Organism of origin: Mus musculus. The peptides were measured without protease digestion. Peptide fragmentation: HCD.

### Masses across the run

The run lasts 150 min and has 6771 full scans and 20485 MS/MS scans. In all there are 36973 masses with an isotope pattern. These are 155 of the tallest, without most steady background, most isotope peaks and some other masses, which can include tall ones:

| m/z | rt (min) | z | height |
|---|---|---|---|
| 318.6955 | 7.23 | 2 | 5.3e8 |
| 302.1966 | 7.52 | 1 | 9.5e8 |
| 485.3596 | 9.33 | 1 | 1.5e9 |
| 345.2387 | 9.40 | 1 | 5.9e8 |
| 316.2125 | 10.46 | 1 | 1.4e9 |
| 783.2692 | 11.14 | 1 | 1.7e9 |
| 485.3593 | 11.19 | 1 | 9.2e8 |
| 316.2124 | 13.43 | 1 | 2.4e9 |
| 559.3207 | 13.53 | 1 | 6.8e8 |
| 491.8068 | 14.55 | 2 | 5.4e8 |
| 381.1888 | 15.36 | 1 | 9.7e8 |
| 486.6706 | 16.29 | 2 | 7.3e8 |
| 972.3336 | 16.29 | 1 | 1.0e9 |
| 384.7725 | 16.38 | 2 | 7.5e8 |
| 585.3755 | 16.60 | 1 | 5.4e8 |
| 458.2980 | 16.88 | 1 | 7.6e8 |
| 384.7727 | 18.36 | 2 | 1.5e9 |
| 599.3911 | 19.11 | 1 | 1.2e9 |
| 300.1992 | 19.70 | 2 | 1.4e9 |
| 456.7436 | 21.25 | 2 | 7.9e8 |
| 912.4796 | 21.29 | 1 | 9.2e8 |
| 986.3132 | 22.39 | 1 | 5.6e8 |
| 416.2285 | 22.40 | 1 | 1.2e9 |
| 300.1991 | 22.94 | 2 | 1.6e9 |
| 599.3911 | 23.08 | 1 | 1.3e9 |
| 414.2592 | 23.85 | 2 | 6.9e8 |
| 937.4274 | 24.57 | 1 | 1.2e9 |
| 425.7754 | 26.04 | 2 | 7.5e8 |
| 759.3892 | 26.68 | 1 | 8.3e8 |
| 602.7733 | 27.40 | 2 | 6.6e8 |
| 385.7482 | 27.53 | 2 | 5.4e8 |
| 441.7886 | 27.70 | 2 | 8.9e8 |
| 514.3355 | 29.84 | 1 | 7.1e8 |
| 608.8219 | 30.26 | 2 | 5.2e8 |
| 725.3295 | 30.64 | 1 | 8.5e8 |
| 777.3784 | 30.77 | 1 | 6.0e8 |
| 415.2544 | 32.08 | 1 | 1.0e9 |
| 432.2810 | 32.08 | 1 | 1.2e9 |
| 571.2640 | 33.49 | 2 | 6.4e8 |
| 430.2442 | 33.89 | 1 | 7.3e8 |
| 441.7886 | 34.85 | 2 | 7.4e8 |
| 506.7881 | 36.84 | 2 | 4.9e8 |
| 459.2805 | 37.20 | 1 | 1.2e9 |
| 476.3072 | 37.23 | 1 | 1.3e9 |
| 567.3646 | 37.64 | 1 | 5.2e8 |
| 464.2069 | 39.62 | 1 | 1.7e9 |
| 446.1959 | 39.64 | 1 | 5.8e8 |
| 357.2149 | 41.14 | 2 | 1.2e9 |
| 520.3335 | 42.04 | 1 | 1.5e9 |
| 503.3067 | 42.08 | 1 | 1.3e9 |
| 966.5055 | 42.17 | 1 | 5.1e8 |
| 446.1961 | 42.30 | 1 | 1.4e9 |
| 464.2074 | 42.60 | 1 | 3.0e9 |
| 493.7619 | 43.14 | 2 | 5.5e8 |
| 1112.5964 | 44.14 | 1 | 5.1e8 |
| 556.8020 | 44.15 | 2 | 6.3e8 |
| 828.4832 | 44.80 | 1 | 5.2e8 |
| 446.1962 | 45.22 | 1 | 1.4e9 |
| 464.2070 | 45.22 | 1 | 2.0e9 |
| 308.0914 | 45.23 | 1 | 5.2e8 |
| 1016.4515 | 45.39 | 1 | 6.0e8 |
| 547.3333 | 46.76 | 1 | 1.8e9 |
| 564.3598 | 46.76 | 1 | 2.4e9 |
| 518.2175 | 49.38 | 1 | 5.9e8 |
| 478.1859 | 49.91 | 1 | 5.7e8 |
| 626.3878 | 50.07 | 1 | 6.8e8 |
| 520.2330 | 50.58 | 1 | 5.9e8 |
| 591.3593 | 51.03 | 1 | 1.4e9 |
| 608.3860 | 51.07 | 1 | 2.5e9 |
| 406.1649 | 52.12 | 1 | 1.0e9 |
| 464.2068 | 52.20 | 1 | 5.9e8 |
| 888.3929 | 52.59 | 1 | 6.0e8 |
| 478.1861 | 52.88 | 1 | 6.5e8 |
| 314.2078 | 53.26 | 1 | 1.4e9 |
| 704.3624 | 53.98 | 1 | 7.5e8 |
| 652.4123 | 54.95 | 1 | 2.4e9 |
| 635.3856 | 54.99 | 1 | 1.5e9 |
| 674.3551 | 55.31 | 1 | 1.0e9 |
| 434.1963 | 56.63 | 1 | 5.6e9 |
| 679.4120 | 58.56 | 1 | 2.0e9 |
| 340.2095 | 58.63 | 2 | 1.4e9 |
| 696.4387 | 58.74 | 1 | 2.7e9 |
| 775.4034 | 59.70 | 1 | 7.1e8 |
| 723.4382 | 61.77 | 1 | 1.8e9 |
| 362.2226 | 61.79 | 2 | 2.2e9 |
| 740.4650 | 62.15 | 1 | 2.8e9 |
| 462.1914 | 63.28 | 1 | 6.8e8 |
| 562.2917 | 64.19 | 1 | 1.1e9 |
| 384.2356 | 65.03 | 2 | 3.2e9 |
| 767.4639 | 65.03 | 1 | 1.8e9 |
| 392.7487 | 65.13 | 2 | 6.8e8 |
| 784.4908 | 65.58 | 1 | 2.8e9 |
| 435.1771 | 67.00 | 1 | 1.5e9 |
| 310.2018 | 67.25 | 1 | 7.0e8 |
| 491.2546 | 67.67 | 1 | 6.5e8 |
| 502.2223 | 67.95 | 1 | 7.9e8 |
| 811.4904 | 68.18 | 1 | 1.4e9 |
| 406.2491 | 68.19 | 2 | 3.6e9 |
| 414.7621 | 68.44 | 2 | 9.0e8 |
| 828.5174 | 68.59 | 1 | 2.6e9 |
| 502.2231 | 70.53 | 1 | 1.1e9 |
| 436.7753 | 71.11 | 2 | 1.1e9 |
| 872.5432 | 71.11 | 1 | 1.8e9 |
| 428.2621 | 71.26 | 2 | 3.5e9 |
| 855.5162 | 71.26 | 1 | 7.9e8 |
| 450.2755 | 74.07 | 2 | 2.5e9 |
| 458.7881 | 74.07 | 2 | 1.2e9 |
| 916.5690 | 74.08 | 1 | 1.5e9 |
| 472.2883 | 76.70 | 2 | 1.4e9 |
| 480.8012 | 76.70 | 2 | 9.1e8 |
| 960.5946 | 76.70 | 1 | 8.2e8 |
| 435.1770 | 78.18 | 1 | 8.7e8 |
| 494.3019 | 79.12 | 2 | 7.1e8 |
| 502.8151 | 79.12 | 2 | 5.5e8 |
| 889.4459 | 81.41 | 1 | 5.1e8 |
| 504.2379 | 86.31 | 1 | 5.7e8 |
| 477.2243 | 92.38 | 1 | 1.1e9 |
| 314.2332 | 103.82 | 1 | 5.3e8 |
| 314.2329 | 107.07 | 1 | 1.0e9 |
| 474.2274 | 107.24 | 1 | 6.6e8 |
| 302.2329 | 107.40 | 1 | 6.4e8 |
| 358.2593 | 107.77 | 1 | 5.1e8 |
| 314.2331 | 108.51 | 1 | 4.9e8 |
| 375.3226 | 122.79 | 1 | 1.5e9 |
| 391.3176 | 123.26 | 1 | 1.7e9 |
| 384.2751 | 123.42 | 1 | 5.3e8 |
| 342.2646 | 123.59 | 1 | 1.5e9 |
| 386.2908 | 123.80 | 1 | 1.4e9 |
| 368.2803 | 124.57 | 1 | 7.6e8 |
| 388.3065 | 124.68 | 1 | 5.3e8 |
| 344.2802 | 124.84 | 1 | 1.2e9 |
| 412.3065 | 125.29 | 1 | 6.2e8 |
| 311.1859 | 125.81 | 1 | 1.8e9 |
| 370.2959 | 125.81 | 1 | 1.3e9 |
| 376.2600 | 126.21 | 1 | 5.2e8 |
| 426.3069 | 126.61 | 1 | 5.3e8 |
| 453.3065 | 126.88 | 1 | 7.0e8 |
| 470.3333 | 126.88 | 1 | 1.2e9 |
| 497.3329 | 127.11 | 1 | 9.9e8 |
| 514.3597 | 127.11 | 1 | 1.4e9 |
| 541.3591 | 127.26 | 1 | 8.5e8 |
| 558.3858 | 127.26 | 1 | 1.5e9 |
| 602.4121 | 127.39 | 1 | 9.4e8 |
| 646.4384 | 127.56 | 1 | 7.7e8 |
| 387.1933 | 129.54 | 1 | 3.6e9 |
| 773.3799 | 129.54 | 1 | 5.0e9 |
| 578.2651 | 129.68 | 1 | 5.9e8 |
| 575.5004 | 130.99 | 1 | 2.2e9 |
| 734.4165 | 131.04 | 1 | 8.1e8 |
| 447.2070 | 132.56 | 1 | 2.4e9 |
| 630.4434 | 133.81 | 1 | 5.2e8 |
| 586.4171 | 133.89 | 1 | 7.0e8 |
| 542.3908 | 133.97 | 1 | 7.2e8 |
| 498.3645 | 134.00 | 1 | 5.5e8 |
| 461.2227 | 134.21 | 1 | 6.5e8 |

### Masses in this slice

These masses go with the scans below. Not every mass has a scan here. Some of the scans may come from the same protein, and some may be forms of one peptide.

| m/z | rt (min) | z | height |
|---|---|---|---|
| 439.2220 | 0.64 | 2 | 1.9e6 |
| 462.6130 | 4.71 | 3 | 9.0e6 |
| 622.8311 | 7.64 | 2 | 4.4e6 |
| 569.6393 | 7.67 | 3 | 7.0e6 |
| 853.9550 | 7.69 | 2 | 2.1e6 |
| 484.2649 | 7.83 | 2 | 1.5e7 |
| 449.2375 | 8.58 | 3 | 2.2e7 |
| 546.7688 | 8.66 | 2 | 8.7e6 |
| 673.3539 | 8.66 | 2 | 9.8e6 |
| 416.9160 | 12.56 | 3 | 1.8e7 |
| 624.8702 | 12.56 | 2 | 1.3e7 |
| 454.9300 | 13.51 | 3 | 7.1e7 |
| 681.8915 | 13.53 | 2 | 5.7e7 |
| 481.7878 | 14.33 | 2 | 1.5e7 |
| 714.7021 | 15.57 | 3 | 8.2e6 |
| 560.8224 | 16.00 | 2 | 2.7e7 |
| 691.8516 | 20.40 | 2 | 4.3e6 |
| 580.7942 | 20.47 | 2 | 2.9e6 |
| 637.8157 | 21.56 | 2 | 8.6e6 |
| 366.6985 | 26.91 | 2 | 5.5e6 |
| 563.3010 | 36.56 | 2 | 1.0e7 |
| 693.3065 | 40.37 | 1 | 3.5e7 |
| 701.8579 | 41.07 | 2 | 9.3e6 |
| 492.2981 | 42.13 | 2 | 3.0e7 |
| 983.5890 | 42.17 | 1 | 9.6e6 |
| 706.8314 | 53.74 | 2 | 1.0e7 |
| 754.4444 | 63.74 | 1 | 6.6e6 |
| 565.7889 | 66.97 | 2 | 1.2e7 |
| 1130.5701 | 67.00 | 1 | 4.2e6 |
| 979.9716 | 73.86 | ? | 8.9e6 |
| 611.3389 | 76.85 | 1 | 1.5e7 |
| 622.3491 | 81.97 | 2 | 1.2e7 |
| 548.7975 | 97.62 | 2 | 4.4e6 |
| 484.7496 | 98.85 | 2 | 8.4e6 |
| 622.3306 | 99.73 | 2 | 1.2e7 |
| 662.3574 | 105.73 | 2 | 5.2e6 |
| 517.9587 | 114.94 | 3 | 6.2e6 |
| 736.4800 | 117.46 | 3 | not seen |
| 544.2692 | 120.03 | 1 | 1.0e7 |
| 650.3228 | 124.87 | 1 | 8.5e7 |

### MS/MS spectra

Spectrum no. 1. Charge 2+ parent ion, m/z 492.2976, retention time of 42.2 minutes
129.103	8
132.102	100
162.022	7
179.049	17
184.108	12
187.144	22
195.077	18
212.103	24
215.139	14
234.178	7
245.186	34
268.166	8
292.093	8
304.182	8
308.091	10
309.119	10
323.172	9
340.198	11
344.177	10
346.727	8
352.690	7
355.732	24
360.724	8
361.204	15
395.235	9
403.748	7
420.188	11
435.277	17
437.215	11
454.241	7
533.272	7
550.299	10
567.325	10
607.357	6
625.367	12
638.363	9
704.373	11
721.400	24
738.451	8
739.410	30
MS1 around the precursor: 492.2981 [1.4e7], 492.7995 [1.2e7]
First choice: NPNKIATII - very strong
Fragment assignments: 132.102 = y1; 184.108 = a2; 187.144 = int(TI-CO); 195.077 = b2-NH3; 212.103 = b2; 215.139 = int(TI); 245.186 = y2; 309.119 = b3-NH3; 340.198 = int(PNK); 361.204 = b7-H2O++; 435.277 = y8++; 437.215 = b4-NH3; 454.241 = b4; 550.299 = b5-NH3; 567.325 = b5; 625.367 = int(PNKIAT); 638.363 = b6; 721.400 = b7-H2O; 739.410 = b7

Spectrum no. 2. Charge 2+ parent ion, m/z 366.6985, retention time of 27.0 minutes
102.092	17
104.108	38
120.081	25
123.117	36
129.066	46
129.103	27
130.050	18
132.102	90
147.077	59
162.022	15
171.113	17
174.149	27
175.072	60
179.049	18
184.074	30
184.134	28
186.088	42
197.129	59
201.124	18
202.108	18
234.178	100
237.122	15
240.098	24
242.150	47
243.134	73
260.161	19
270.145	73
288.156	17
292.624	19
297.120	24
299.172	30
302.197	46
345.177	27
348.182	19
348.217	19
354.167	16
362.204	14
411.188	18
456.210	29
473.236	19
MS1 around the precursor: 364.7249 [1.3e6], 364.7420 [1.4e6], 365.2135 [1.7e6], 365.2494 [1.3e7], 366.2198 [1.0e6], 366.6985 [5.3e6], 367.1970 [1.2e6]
First choice: no reliable match

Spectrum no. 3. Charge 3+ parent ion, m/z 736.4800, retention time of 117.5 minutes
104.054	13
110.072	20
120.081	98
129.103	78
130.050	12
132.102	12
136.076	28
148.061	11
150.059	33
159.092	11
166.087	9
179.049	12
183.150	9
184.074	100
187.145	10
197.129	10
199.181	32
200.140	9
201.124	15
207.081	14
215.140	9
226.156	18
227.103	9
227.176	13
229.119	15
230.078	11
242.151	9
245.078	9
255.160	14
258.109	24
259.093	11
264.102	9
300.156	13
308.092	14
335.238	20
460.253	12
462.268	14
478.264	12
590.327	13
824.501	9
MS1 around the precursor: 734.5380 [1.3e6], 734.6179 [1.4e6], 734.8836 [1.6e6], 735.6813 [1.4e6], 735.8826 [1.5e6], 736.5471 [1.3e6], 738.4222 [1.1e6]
First choice: no peptide assigned

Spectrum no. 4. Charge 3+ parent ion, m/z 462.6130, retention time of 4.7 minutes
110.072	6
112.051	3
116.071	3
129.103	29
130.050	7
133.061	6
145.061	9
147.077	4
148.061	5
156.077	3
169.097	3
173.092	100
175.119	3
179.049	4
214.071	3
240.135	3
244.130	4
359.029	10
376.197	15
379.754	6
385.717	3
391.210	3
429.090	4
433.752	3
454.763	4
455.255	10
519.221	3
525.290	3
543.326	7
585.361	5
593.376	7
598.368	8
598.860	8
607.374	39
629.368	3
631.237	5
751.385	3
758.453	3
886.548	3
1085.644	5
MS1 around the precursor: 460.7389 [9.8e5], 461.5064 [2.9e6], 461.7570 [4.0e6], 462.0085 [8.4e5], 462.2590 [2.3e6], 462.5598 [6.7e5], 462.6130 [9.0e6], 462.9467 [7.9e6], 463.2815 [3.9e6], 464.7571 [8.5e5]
First choice: KGAAKTRKVTTAPG - weak
Fragment assignments: 169.097 = b2-NH3; 173.092 = y2; 240.135 = b3-NH3; 244.130 = y3; 598.368 = b12-H2O++; 598.860 = b12-NH3++; 607.374 = b12++; 629.368 = y13++

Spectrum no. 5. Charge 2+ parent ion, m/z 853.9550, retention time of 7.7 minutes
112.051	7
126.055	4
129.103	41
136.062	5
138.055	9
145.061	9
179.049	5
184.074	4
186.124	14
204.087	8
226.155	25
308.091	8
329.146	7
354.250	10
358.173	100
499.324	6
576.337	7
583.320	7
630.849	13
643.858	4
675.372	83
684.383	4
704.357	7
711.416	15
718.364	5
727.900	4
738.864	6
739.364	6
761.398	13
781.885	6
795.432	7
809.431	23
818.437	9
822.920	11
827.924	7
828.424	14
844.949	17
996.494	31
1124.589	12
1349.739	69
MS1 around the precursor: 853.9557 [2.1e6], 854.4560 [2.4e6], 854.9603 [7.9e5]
First choice: GKGDPKKPRGKMSSYA - strong
Fragment assignments: 186.124 = b2; 226.155 = int(PK); 354.250 = int(PKK); 358.173 = b4; 583.320 = b6; 675.372 = y12++; 684.383 = b13++; 711.416 = b7; 727.900 = b14++; 761.398 = y14++; 809.431 = b15++; 844.949 = prec-H2O++; 996.494 = y9; 1124.589 = y10; 1349.739 = y12

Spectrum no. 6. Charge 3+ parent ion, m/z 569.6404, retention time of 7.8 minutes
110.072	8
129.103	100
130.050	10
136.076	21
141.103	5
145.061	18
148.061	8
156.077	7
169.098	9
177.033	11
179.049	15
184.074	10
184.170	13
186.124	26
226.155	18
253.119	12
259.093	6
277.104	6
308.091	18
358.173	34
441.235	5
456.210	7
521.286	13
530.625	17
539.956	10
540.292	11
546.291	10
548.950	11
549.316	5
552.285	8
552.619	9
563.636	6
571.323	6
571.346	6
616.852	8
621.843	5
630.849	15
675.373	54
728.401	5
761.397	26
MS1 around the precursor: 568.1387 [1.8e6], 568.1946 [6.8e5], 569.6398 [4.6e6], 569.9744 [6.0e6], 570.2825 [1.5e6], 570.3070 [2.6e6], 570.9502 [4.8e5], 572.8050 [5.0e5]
The same neutral mass as scan 5, at another charge and at about the same time. Recurring here: that scan's b2, b4, y12++ and y14++.
First choice: GKGDPKKPRGKMSSYA - weak
Fragment assignments: 136.076 = immonium Y; 169.098 = b2-NH3; 186.124 = b2; 253.119 = y2; 358.173 = b4; 563.636 = prec-H2O+++; 675.373 = y12++; 761.397 = y14++

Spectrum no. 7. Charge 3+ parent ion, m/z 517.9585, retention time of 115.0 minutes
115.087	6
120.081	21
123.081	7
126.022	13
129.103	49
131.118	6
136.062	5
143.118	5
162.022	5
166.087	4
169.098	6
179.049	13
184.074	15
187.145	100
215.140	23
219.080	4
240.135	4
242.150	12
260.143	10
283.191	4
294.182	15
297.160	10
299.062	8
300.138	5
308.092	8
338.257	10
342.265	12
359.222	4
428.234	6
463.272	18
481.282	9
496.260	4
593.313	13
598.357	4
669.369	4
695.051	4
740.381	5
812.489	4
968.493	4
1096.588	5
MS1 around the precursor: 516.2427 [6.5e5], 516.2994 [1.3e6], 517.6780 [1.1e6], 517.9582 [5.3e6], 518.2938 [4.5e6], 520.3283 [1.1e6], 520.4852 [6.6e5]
First choice: TLLQKLDFPAMKF - very strong
Fragment assignments: 120.081 = immonium F; 166.087 = y1; 169.098 = int(PA); 187.145 = a2; 215.140 = b2; 242.150 = int(LQ); 260.143 = int(MK); 294.182 = y2; 297.160 = y5++; 300.138 = int(PAM); 428.234 = int(PAMK); 496.260 = y4; 593.313 = y5; 669.369 = y11++; 740.381 = y6; 812.489 = b7; 968.493 = y8; 1096.588 = y9

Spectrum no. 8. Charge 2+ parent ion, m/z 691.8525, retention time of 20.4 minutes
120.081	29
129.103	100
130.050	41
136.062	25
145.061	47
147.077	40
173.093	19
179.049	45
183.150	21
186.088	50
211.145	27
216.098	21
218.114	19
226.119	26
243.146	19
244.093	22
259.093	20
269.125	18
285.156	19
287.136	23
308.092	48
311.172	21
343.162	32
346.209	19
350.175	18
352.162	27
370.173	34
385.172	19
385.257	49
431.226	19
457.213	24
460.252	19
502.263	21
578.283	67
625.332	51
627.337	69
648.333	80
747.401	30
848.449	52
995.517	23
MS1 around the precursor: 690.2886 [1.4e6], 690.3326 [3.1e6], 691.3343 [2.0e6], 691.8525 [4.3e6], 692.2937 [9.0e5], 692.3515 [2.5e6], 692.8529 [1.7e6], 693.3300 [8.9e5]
First choice: ANTTFTVSTNKAQ - very strong
Fragment assignments: 120.081 = immonium F; 130.050 = y1-NH3; 147.077 = y1; 186.088 = b2; 218.114 = y2; 269.125 = b3-H2O; 287.136 = b3; 346.209 = y3; 370.173 = b4-H2O; 431.226 = int(STNK); 460.252 = y4; 648.333 = y6; 747.401 = y7; 848.449 = y8; 995.517 = y9

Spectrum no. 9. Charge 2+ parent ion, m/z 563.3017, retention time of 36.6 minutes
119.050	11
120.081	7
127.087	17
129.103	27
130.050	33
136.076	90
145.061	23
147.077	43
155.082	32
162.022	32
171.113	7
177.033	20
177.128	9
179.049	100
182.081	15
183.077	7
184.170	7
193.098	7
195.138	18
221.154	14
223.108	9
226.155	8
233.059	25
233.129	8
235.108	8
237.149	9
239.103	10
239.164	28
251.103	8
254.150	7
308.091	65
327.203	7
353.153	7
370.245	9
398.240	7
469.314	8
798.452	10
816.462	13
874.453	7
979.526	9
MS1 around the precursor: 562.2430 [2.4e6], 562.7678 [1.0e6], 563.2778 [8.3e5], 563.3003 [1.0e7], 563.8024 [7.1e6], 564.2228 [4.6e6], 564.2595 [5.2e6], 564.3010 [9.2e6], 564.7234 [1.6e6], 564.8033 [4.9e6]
First choice: VKGIAPYSYAG - strong
Fragment assignments: 136.076 = immonium Y; 147.077 = y2; 226.155 = b5-H2O++; 370.245 = int(KGIA); 469.314 = b5; 798.452 = b8-H2O; 816.462 = b8; 979.526 = b9

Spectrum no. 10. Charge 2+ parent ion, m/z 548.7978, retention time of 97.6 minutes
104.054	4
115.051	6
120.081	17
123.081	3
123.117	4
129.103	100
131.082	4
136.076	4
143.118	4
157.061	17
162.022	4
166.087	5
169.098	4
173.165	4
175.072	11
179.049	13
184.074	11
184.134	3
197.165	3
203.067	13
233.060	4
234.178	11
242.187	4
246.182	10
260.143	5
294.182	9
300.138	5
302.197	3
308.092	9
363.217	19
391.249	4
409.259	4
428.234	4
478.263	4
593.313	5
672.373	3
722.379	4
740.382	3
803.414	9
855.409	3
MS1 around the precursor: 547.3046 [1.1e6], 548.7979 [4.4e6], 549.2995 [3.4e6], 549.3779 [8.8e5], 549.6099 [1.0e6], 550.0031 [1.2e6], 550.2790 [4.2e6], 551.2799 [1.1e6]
Relative to scan 7, the neutral mass is about 455.27 Da lighter. Recurring here: that scan's y1, y2, y5 and y6.
First choice: KLDFPAMKF - very strong
Fragment assignments: 104.054 = immonium M; 120.081 = immonium F; 166.087 = y1; 242.187 = b2; 294.182 = y2; 593.313 = y5; 672.373 = b6; 740.382 = y6; 803.414 = b7; 855.409 = y7

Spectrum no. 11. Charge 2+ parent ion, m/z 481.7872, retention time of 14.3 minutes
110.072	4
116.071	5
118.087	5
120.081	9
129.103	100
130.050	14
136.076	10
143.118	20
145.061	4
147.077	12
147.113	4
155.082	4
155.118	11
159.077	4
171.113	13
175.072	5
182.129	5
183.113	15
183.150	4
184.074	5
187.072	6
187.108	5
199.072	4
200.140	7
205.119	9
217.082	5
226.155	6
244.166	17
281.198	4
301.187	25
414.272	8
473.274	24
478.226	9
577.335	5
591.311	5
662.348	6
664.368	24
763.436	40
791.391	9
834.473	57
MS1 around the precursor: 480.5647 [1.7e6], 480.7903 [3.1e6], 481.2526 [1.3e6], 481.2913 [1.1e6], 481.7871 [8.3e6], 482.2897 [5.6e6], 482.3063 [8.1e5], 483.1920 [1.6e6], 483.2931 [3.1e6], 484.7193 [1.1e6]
First choice: KAVSYLGPK - very strong
Fragment assignments: 129.103 = y1-H2O; 136.076 = immonium Y; 143.118 = int(AV-CO); 147.113 = y1; 155.082 = int(GP); 171.113 = int(AV); 182.129 = b2-H2O; 183.113 = b2-NH3; 187.108 = int(VS); 200.140 = b2; 226.155 = y2-H2O; 244.166 = y2; 281.198 = b3-H2O; 301.187 = y3; 414.272 = y4; 473.274 = prec-NH3++; 577.335 = y5; 664.368 = y6; 763.436 = y7; 834.473 = y8

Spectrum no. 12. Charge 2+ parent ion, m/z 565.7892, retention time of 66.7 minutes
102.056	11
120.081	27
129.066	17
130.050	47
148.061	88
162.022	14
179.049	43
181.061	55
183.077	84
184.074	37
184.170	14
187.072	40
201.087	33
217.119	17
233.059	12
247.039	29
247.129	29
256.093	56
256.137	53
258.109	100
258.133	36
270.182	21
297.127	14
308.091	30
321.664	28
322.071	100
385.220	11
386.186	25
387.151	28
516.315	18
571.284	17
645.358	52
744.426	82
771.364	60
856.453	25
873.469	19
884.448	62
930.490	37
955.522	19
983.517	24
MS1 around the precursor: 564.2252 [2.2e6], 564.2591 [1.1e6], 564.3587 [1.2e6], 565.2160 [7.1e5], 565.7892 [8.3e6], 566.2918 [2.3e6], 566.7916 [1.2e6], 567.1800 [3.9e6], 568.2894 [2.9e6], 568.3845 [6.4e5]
First choice: (ac)-SAGEVERLVE - very strong
Fragment assignments: 102.056 = a1; 129.066 = int(AG); 130.050 = b1; 148.061 = y1; 183.077 = b2-H2O; 187.072 = int(GE); 201.087 = b2; 247.129 = y2; 258.109 = b3; 385.220 = int(VER); 386.186 = b7++; 387.151 = b4; 516.315 = y4; 645.358 = y5; 744.426 = y6; 771.364 = b7; 856.453 = a8; 873.469 = y7; 884.448 = b8; 930.490 = y8; 955.522 = a9; 983.517 = b9

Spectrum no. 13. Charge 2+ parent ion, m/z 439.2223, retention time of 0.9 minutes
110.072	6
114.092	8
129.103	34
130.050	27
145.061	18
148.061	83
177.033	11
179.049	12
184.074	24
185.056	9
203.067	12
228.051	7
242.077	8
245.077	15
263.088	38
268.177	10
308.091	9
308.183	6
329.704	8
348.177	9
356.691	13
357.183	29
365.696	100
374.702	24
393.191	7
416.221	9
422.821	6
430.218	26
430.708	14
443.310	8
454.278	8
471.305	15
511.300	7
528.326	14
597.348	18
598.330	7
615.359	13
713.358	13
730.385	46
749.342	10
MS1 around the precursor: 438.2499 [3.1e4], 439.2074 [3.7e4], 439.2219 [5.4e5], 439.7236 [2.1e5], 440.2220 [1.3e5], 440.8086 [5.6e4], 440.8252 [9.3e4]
First choice: KRSVGSDE - very strong
Fragment assignments: 130.050 = y1-H2O; 145.061 = int(GS); 148.061 = y1; 185.056 = int(SD-H2O); 203.067 = int(SD); 245.077 = y2-H2O; 263.088 = y2; 268.177 = b2-NH3; 308.183 = b6++; 356.691 = b7-H2O++; 357.183 = b7-NH3++; 365.696 = b7++; 430.218 = prec-H2O++; 430.708 = prec-NH3++; 443.310 = a4; 454.278 = b4-NH3; 471.305 = b4; 511.300 = b5-NH3; 528.326 = b5; 597.348 = b6-H2O; 598.330 = b6-NH3; 615.359 = b6; 713.358 = b7-NH3; 730.385 = b7; 749.342 = y7

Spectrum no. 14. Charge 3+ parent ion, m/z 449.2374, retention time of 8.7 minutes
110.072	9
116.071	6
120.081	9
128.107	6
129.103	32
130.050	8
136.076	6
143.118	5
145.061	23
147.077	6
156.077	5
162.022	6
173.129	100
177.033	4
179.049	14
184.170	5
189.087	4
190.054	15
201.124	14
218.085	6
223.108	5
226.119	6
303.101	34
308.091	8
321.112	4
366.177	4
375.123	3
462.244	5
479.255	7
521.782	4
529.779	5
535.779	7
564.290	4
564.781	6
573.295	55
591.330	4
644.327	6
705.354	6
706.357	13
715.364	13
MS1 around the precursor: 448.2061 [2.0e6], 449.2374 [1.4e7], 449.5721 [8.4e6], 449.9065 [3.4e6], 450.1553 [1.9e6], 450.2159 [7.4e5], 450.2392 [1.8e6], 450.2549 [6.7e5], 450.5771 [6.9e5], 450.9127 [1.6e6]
First choice: TVSTNKAQRHFG - very strong
Fragment assignments: 110.072 = immonium H; 120.081 = immonium F; 173.129 = a2; 189.087 = int(ST); 201.124 = b2; 223.108 = y2; 479.255 = y8++; 529.779 = y9++; 564.290 = y10-H2O++; 564.781 = y10-NH3++; 573.295 = y10++; 644.327 = y5; 715.364 = y6

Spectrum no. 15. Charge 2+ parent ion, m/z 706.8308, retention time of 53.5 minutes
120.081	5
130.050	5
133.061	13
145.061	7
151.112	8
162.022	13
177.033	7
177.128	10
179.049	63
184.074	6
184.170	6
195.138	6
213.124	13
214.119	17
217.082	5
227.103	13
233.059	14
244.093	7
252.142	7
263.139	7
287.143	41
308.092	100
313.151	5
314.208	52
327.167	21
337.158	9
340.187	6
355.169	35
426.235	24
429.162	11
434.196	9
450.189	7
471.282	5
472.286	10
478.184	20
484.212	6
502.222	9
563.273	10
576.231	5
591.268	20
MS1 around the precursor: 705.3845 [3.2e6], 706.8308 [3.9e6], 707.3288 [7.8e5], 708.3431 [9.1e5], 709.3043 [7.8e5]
First choice: (ac)-AVNVYSTSVTSEN - strong
Fragment assignments: 133.061 = y1; 213.124 = b2; 244.093 = y2-H2O; 327.167 = b3; 426.235 = b4

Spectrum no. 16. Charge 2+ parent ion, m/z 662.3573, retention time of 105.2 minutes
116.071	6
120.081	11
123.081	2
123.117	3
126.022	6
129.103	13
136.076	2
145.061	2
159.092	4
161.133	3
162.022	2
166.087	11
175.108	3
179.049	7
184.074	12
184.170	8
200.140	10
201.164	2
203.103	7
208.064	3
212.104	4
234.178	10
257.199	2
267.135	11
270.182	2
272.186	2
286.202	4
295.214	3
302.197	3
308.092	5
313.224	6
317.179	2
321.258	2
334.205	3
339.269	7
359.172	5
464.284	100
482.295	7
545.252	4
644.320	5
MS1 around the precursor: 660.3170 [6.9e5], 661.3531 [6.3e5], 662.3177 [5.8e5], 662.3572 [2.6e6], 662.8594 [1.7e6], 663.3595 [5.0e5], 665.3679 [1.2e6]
First choice: AKIPNFWVTTF - strong
Fragment assignments: 120.081 = immonium F; 159.092 = immonium W; 166.087 = y1; 200.140 = b2; 267.135 = y2; 295.214 = b3-H2O; 313.224 = b3

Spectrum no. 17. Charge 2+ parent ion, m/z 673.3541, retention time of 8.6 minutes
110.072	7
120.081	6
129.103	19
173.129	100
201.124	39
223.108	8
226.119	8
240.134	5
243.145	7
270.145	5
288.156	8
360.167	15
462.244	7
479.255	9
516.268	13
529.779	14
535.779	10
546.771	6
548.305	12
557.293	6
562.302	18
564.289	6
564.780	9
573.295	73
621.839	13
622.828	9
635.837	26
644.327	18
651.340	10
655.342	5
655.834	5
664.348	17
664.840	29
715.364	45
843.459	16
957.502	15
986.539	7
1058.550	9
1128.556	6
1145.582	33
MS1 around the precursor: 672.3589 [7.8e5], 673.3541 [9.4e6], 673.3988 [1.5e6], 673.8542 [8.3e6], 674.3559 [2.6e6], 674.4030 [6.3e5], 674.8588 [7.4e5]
Same neutral mass as scan 14, at another charge and at about the same time. Recurring here: scan 14's b2, y2, y5, y6, y8++, y9++ and y10++.
First choice: TVSTNKAQRHFG - very strong
Fragment assignments: 110.072 = immonium H; 120.081 = immonium F; 173.129 = a2; 201.124 = b2; 223.108 = y2; 243.145 = int(NK); 270.145 = b3-H2O; 288.156 = b3; 360.167 = y3; 479.255 = y8++; 516.268 = y4; 529.779 = y9++; 562.302 = b10++; 564.289 = y10-H2O++; 564.780 = y10-NH3++; 573.295 = y10++; 622.828 = y11++; 635.837 = b11++; 644.327 = y5; 664.348 = prec-H2O++; 664.840 = prec-NH3++; 715.364 = y6; 843.459 = y7; 957.502 = y8; 986.539 = b9; 1058.550 = y9; 1128.556 = y10-NH3; 1145.582 = y10

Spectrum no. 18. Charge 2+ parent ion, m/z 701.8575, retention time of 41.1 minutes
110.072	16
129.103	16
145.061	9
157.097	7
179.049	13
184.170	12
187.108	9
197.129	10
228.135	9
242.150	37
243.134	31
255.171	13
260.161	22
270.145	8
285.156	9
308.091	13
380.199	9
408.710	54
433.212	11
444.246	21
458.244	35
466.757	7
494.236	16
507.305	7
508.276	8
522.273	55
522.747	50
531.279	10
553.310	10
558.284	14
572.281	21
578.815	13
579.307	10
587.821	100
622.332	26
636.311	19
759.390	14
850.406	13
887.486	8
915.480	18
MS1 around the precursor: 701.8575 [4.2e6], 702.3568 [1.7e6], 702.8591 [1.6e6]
First choice: (ac)-ADPRGPVDHGVQI - very strong
Fragment assignments: 110.072 = immonium H; 129.103 = int(GV-CO); 157.097 = int(GV); 197.129 = int(PV); 228.135 = int(VQ); 242.150 = y2-H2O; 243.134 = y2-NH3; 260.161 = y2; 285.156 = int(GVQ); 494.236 = b9++; 507.305 = int(PRGPV); 522.747 = b10++; 553.310 = y5; 572.281 = b11++; 578.815 = y11-H2O++; 579.307 = y11-NH3++; 587.821 = y11++; 622.332 = int(PRGPVD); 636.311 = b6; 850.406 = b8

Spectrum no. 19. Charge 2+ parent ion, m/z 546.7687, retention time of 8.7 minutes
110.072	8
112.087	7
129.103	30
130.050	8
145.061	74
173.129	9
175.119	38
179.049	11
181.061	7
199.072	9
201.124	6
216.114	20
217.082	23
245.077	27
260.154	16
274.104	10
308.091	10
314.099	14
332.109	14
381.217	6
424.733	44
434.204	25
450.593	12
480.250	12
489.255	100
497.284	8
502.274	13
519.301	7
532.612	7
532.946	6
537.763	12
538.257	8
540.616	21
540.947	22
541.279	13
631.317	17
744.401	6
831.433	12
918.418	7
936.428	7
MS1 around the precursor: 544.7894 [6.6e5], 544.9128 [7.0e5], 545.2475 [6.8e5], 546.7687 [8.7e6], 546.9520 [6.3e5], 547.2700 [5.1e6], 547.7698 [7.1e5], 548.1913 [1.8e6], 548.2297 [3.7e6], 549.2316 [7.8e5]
First choice: DESLESTRR - strong
Fragment assignments: 112.087 = immonium R-NH3; 173.129 = int(SL-CO); 175.119 = y1; 201.124 = int(SL); 217.082 = a2; 245.077 = b2; 260.154 = y4++; 314.099 = b3-H2O; 332.109 = b3; 381.217 = y6++; 424.733 = y7++; 480.250 = y8-H2O++; 489.255 = y8++; 502.274 = y4-NH3; 519.301 = y4; 537.763 = prec-H2O++; 538.257 = prec-NH3++; 631.317 = y5-NH3; 744.401 = y6-NH3; 831.433 = y7-NH3; 918.418 = b8

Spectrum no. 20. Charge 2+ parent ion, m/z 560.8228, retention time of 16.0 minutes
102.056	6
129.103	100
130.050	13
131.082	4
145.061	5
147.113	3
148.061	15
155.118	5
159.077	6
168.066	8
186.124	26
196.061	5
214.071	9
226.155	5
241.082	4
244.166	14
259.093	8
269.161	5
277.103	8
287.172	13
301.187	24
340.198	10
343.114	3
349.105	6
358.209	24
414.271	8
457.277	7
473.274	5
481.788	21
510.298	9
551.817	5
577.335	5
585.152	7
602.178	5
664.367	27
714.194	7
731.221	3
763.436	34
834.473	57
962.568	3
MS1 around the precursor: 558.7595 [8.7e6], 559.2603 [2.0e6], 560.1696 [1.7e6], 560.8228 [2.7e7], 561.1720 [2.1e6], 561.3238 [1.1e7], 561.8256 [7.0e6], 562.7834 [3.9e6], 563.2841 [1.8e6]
Relative to scan 11, this peptide measures about 158.07 Da heavier. The peaks in common include scan 11's y1, y2, y3, y4, y5, y6, y7 and y8. Shifted by that mass: scan 11's b2 to 358.209 (b4 here).
First choice: TGKAVSYLGPK - very strong
Fragment assignments: 129.103 = y1-H2O; 131.082 = a2; 147.113 = y1; 159.077 = b2; 186.124 = int(GK); 226.155 = y2-H2O; 244.166 = y2; 269.161 = b3-H2O; 287.172 = b3; 301.187 = y3; 340.198 = b4-H2O; 358.209 = b4; 414.271 = y4; 457.277 = b5; 473.274 = y9-NH3++; 481.788 = y9++; 510.298 = y10++; 551.817 = prec-H2O++; 577.335 = y5; 664.367 = y6; 763.436 = y7; 834.473 = y8; 962.568 = y9

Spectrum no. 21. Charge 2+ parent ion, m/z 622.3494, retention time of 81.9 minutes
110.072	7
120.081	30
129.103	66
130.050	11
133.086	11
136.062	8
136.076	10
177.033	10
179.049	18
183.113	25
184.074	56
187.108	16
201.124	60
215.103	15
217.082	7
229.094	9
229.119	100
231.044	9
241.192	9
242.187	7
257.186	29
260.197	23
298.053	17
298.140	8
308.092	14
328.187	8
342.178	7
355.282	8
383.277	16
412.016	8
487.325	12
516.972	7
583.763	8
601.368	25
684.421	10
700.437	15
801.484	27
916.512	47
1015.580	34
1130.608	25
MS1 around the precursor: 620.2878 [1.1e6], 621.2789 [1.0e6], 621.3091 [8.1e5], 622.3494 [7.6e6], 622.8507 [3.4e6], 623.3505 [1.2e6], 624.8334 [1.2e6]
First choice: IDVDTVNGGLKL - very strong
Fragment assignments: 187.108 = int(DV-CO); 201.124 = a2; 215.103 = int(DV); 217.082 = int(DT); 229.094 = int(NGG); 229.119 = b2; 242.187 = y2-H2O; 260.197 = y2; 328.187 = b3; 342.178 = int(NGGL); 487.325 = y5; 601.368 = y6; 700.437 = y7; 801.484 = y8; 916.512 = y9; 1015.580 = y10; 1130.608 = y11

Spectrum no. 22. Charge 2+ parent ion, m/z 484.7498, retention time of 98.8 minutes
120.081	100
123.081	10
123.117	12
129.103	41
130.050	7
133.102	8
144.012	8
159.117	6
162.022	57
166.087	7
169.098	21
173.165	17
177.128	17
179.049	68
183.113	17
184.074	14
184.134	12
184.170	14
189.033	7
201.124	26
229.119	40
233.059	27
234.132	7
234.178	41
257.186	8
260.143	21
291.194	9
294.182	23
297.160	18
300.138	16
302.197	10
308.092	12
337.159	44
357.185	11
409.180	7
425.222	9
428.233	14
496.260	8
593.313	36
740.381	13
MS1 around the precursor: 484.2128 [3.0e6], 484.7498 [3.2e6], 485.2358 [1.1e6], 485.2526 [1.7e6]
Compared with scan 10, this peptide measures about 128.10 Da lighter. Shared peaks include scan 10's y1, y2, y5 and y6.
First choice: LDFPAMKF - very strong
Fragment assignments: 120.081 = immonium F; 166.087 = y1; 201.124 = a2; 229.119 = b2; 294.182 = y2; 297.160 = y5++; 300.138 = int(PAM); 425.222 = y3; 428.233 = int(PAMK); 496.260 = y4; 593.313 = y5; 740.381 = y6

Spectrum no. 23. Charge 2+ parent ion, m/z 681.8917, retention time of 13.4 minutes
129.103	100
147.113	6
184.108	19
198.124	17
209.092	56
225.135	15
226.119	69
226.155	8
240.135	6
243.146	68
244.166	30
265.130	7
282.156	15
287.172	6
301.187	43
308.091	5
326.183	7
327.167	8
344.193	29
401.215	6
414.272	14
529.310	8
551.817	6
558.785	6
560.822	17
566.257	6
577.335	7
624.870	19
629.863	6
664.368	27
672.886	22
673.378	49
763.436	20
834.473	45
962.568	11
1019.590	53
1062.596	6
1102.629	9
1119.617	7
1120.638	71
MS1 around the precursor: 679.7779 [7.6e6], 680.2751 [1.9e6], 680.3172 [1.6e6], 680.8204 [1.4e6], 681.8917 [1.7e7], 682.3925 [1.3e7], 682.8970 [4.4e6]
Against scan 20, this peptide measures about 242.14 Da heavier. Shared peaks include that scan's y2, y3, y4, y5, y6, y7, y8 and y9. Moved by the same mass: scan 20's b2 to 401.215 (b4 here), b3 to 529.310 (b5 here).
First choice: NKTGKAVSYLGPK - very strong
Fragment assignments: 129.103 = y1-H2O; 147.113 = y1; 225.135 = b2-H2O; 226.119 = b2-NH3; 226.155 = y2-H2O; 243.146 = b2; 244.166 = y2; 287.172 = int(KTG); 301.187 = y3; 326.183 = b3-H2O; 327.167 = b3-NH3; 344.193 = b3; 401.215 = b4; 414.272 = y4; 529.310 = b5; 551.817 = y11-H2O++; 560.822 = y11++; 577.335 = y5; 624.870 = y12++; 664.368 = y6; 672.886 = prec-H2O++; 673.378 = prec-NH3++; 763.436 = y7; 834.473 = y8; 962.568 = y9; 1019.590 = y10; 1062.596 = b10; 1102.629 = y11-H2O; 1119.617 = b11; 1120.638 = y11

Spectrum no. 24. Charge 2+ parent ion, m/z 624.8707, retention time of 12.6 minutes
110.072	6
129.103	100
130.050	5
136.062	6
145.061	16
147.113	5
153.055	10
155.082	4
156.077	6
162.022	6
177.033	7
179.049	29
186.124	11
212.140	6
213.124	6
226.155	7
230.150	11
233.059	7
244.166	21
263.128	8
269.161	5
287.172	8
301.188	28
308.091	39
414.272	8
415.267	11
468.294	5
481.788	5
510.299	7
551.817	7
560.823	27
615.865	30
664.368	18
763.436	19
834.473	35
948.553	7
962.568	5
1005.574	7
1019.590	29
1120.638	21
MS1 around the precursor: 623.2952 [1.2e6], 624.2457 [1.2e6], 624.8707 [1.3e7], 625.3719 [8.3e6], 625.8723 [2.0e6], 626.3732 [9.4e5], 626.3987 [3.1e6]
Compared with scan 23, the neutral mass is about 114.04 Da lighter. The peaks in common include scan 23's y4, y6, y7, y8, y9, y10, y11 and y11++. Moved by the same mass: scan 23's b3 to 230.150 (b2 here), b4 to 287.172 (b3 here), b5 to 415.267 (b4 here), b10 to 948.553 (b9 here), b11 to 1005.574 (b10 here).
First choice: KTGKAVSYLGPK - very strong
Fragment assignments: 129.103 = y1-H2O; 147.113 = y1; 155.082 = int(GP); 186.124 = int(GK); 212.140 = b2-H2O; 213.124 = b2-NH3; 226.155 = y2-H2O; 230.150 = b2; 244.166 = y2; 269.161 = b3-H2O; 287.172 = b3; 301.188 = y3; 414.272 = y4; 415.267 = b4; 468.294 = b5-H2O; 481.788 = y9++; 510.299 = y10++; 551.817 = b11++; 560.823 = y11++; 615.865 = prec-H2O++; 664.368 = y6; 763.436 = y7; 834.473 = y8; 948.553 = b9; 962.568 = y9; 1005.574 = b10; 1019.590 = y10; 1120.638 = y11

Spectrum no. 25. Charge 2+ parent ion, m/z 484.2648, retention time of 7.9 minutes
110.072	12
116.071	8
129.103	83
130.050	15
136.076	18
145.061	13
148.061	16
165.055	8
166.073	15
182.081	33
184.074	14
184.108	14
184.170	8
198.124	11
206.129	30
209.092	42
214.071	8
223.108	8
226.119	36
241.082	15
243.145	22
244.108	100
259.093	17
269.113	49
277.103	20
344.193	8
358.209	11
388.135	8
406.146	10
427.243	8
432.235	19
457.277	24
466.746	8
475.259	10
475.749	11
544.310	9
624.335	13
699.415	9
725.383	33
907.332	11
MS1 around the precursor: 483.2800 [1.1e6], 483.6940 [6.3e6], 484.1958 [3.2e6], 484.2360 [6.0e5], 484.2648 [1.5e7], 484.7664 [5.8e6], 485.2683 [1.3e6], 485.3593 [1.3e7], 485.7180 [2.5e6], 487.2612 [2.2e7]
Relative to scan 23, this peptide measures about 395.25 Da lighter. Shared peaks include that scan's b2 and b3. Moved by the same mass, divided by the ion's charge: that scan's y5 to 182.081 (y1 here), y6 to 269.113 (y2 here), y10 to 624.335 (y6 here), y11 to 725.383 (y7 here), y12++ to 427.243 (y8++ here).
First choice: NKTGKAVSY - very strong
Fragment assignments: 136.076 = immonium Y; 182.081 = y1; 226.119 = b2-NH3; 243.145 = b2; 269.113 = y2; 344.193 = b3; 358.209 = int(TGKA); 427.243 = y8++; 475.259 = prec-H2O++; 475.749 = prec-NH3++; 624.335 = y6; 699.415 = b7; 725.383 = y7

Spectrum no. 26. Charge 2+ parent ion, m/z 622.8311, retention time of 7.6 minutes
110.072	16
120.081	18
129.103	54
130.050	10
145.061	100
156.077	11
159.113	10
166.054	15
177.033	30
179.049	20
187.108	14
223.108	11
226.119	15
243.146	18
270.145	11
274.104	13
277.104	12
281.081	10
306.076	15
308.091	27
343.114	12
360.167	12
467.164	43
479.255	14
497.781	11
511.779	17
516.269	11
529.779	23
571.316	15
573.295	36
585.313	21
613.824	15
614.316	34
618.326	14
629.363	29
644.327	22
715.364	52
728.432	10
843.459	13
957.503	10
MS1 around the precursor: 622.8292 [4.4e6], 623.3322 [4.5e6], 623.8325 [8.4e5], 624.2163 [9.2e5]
Compared with scan 14, this peptide measures about 101.04 Da lighter. Shared peaks include that scan's y2, y5, y6, y8++, y9++ and y10++.
First choice: VSTNKAQRHFG - very strong
Fragment assignments: 110.072 = immonium H; 120.081 = immonium F; 159.113 = a2; 187.108 = b2; 223.108 = y2; 243.146 = int(NK); 270.145 = b3-H2O; 360.167 = y3; 479.255 = y8++; 511.779 = b9++; 516.269 = y4; 529.779 = y9++; 573.295 = y10++; 585.313 = b10++; 613.824 = prec-H2O++; 614.316 = prec-NH3++; 644.327 = y5; 715.364 = y6; 843.459 = y7; 957.503 = y8

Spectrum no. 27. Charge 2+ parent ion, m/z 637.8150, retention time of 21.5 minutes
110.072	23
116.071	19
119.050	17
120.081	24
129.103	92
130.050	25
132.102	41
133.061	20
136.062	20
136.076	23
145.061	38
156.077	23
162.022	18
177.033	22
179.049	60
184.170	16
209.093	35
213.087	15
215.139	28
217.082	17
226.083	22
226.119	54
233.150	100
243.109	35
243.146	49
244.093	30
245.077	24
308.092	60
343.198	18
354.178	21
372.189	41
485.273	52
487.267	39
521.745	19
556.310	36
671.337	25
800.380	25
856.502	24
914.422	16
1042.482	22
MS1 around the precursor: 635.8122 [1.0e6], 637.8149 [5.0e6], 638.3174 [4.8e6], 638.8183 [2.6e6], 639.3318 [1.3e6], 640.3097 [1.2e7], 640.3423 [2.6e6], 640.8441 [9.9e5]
First choice: NKELADENQTL - very strong
Fragment assignments: 132.102 = y1; 215.139 = y2-H2O; 217.082 = int(DE-CO); 226.083 = int(EN-H2O); 226.119 = b2-NH3; 233.150 = y2; 243.109 = int(NQ); 243.146 = b2; 244.093 = int(EN); 245.077 = int(DE); 343.198 = y3-H2O; 354.178 = b3-H2O; 372.189 = b3; 485.273 = b4; 521.745 = b9++; 556.310 = b5; 671.337 = b6; 800.380 = b7; 914.422 = b8; 1042.482 = b9

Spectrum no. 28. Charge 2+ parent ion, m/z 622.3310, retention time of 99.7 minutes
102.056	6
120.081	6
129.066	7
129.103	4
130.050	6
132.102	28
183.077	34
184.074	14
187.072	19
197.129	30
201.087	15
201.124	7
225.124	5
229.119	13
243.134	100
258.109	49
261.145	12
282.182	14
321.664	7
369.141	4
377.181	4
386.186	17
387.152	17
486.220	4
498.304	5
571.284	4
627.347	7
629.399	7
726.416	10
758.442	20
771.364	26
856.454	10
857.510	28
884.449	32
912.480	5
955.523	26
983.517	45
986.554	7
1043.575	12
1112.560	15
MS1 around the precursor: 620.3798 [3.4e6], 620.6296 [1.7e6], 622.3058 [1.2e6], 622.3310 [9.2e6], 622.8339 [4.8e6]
Compared with scan 12, the neutral mass is about 113.08 Da heavier. Recurring here: that scan's b1, b2, b3, b4, b7, b7++, b8 and b9. Moved by the same mass: that scan's y1 to 261.145 (y2 here), y4 to 629.399 (y5 here), y5 to 758.442 (y6 here), y6 to 857.510 (y7 here), y7 to 986.554 (y8 here).
First choice: (ac)-SAGEVERLVEL - very strong
Fragment assignments: 102.056 = a1; 129.066 = int(AG); 130.050 = b1; 132.102 = y1; 183.077 = b2-H2O; 187.072 = int(GE); 201.087 = b2; 201.124 = int(EV-CO); 229.119 = int(EV); 243.134 = y2-H2O; 258.109 = b3; 261.145 = y2; 369.141 = b4-H2O; 377.181 = b7-H2O++; 386.186 = b7++; 387.152 = b4; 486.220 = b5; 498.304 = int(VERL); 629.399 = y5; 758.442 = y6; 771.364 = b7; 856.454 = a8; 857.510 = y7; 884.449 = b8; 955.523 = a9; 983.517 = b9; 986.554 = y8; 1043.575 = y9; 1112.560 = b10

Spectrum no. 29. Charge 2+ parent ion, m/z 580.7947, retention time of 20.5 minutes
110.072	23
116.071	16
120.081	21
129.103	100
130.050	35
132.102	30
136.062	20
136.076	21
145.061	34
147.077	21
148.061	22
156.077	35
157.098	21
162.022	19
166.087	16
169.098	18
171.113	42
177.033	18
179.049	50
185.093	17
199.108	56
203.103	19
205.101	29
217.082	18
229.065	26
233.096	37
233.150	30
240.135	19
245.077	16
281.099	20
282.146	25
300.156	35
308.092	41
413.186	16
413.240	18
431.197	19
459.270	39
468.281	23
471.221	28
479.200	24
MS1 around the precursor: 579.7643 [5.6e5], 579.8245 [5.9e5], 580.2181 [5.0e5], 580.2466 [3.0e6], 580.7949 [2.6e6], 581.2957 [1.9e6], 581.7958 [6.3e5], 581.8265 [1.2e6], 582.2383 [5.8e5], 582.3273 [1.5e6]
First choice: KELADENQTL - weak
Fragment assignments: 132.102 = y1; 233.150 = y2; 240.135 = b2-H2O

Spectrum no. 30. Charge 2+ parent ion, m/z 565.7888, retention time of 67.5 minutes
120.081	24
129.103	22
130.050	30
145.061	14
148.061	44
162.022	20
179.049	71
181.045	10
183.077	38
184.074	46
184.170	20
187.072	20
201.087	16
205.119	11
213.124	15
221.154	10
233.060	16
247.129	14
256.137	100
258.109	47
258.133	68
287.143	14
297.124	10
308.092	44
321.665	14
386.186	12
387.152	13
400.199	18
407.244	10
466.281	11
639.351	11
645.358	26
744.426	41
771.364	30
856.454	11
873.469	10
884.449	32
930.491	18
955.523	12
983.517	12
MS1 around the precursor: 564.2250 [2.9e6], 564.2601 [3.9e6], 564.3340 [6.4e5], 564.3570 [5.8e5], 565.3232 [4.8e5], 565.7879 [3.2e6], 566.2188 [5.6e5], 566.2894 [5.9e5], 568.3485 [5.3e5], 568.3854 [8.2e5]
Same precursor as scan 12. Shared peaks include scan 12's b8, b9, y1, y2, y5, y6, y7 and y8.
First choice: (ac)-SAGEVERLVE - very strong
Fragment assignments: 130.050 = b1; 148.061 = y1; 183.077 = b2-H2O; 201.087 = b2; 247.129 = y2; 258.109 = b3; 386.186 = b7++; 387.152 = b4; 645.358 = y5; 744.426 = y6; 771.364 = b7; 856.454 = a8; 873.469 = y7; 884.449 = b8; 930.491 = y8; 955.523 = a9; 983.517 = b9

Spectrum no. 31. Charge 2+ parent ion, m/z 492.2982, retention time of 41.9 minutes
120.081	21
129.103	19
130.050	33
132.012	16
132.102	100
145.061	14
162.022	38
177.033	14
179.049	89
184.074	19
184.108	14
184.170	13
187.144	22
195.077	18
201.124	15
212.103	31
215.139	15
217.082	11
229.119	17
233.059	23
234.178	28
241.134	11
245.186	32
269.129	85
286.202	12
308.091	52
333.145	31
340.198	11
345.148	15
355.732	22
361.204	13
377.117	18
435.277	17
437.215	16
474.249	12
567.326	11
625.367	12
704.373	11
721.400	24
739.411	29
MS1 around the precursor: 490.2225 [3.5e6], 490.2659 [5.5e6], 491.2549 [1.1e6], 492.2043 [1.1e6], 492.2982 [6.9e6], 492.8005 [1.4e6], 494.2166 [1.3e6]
The same precursor as scan 1 and at about the same time. The peaks in common include scan 1's b2, b5, b7, y1, y2 and y8++.
First choice: NPNKIATII - strong
Fragment assignments: 132.102 = y1; 184.108 = a2; 195.077 = b2-NH3; 212.103 = b2; 245.186 = y2; 340.198 = int(PNK); 361.204 = b7-H2O++; 435.277 = y8++; 437.215 = b4-NH3; 567.326 = b5; 625.367 = int(PNKIAT); 721.400 = b7-H2O; 739.411 = b7

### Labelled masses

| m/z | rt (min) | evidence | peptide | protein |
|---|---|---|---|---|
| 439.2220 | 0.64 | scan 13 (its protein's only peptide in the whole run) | KRSVGSDE | Ssr1 (rests on one peptide) |
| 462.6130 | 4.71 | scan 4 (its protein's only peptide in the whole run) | KGAAKTRKVTTAPG (uncertain) | Hmga1, if the peptide is right (rests on one peptide) |
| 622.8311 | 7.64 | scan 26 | VSTNKAQRHFG | Hsd3b7 |
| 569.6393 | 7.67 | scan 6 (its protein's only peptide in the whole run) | GKGDPKKPRGKMSSYA (uncertain) | Hmgb1, if the peptide is right (rests on one peptide) |
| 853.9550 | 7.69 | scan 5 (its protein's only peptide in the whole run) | GKGDPKKPRGKMSSYA | Hmgb1 (rests on one peptide) |
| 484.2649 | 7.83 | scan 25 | NKTGKAVSY | Atox1 |
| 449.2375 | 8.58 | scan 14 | TVSTNKAQRHFG | Hsd3b7 |
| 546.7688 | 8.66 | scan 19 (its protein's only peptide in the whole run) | DESLESTRR | Snap25 (or a close relative) (rests on one peptide) |
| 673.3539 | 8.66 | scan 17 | TVSTNKAQRHFG | Hsd3b7 |
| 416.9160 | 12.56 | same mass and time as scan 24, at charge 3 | KTGKAVSYLGPK | Atox1 |
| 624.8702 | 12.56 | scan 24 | KTGKAVSYLGPK | Atox1 |
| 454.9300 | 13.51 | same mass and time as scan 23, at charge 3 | NKTGKAVSYLGPK | Atox1 |
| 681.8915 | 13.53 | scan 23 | NKTGKAVSYLGPK | Atox1 |
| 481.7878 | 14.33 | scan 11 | KAVSYLGPK | Atox1 |
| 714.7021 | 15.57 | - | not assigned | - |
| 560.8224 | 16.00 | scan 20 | TGKAVSYLGPK | Atox1 |
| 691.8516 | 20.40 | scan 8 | ANTTFTVSTNKAQ | Hsd3b7 |
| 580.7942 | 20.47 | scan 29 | KELADENQTL (uncertain) | Nsfl1c, if the peptide is right |
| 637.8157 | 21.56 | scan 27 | NKELADENQTL | Nsfl1c |
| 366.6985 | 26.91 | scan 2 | not assigned | - |
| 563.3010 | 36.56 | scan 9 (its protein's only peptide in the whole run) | VKGIAPYSYAG | Rgn (rests on one peptide) |
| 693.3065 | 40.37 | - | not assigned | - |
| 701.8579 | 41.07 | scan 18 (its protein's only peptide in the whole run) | (ac)-ADPRGPVDHGVQI | Cgn (rests on one peptide) |
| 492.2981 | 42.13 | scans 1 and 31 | NPNKIATII | Glo1 |
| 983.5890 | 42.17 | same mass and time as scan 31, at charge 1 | NPNKIATII | Glo1 |
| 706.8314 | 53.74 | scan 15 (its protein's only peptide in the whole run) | (ac)-AVNVYSTSVTSEN | Mapre3 (rests on one peptide) |
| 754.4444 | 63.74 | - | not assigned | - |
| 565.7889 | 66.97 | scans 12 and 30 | (ac)-SAGEVERLVE | Fip1l1 |
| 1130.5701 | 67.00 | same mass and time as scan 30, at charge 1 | (ac)-SAGEVERLVE | Fip1l1 |
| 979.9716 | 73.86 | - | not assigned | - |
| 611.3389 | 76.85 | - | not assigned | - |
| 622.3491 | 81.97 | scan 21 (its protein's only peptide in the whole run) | IDVDTVNGGLKL | Selenbp1 (rests on one peptide) |
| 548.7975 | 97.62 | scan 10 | KLDFPAMKF | Glo1 |
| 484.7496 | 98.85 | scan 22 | LDFPAMKF | Glo1 |
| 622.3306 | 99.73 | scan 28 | (ac)-SAGEVERLVEL | Fip1l1 |
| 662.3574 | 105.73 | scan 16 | AKIPNFWVTTF | Set |
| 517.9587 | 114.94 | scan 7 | TLLQKLDFPAMKF | Glo1 |
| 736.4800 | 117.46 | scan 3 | not assigned | - |
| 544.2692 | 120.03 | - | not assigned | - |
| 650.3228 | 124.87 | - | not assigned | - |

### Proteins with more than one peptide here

- Scans 1, 7, 10, 22 and 31: 4 peptides of Lactoylglutathione lyase (Glo1, Q9CPU0). These scans cover residues 56-68 and 176-184 of its 184 residues.
- Scans 8, 14, 17 and 26: 3 peptides of 3 beta-hydroxysteroid dehydrogenase type 7 (Hsd3b7, Q9EQC1). These scans cover residues 327-343 of its 369 residues.
- Scans 11, 20, 23, 24 and 25: 5 peptides of Copper transport protein ATOX1 (Atox1, O08997). These scans cover residues 56-68 of its 68 residues.
- Scans 12, 28 and 30: 2 peptides of Pre-mRNA 3'-end-processing factor FIP1 (Fip1l1, Q9D824). These scans cover residues 2-12 of its 581 residues.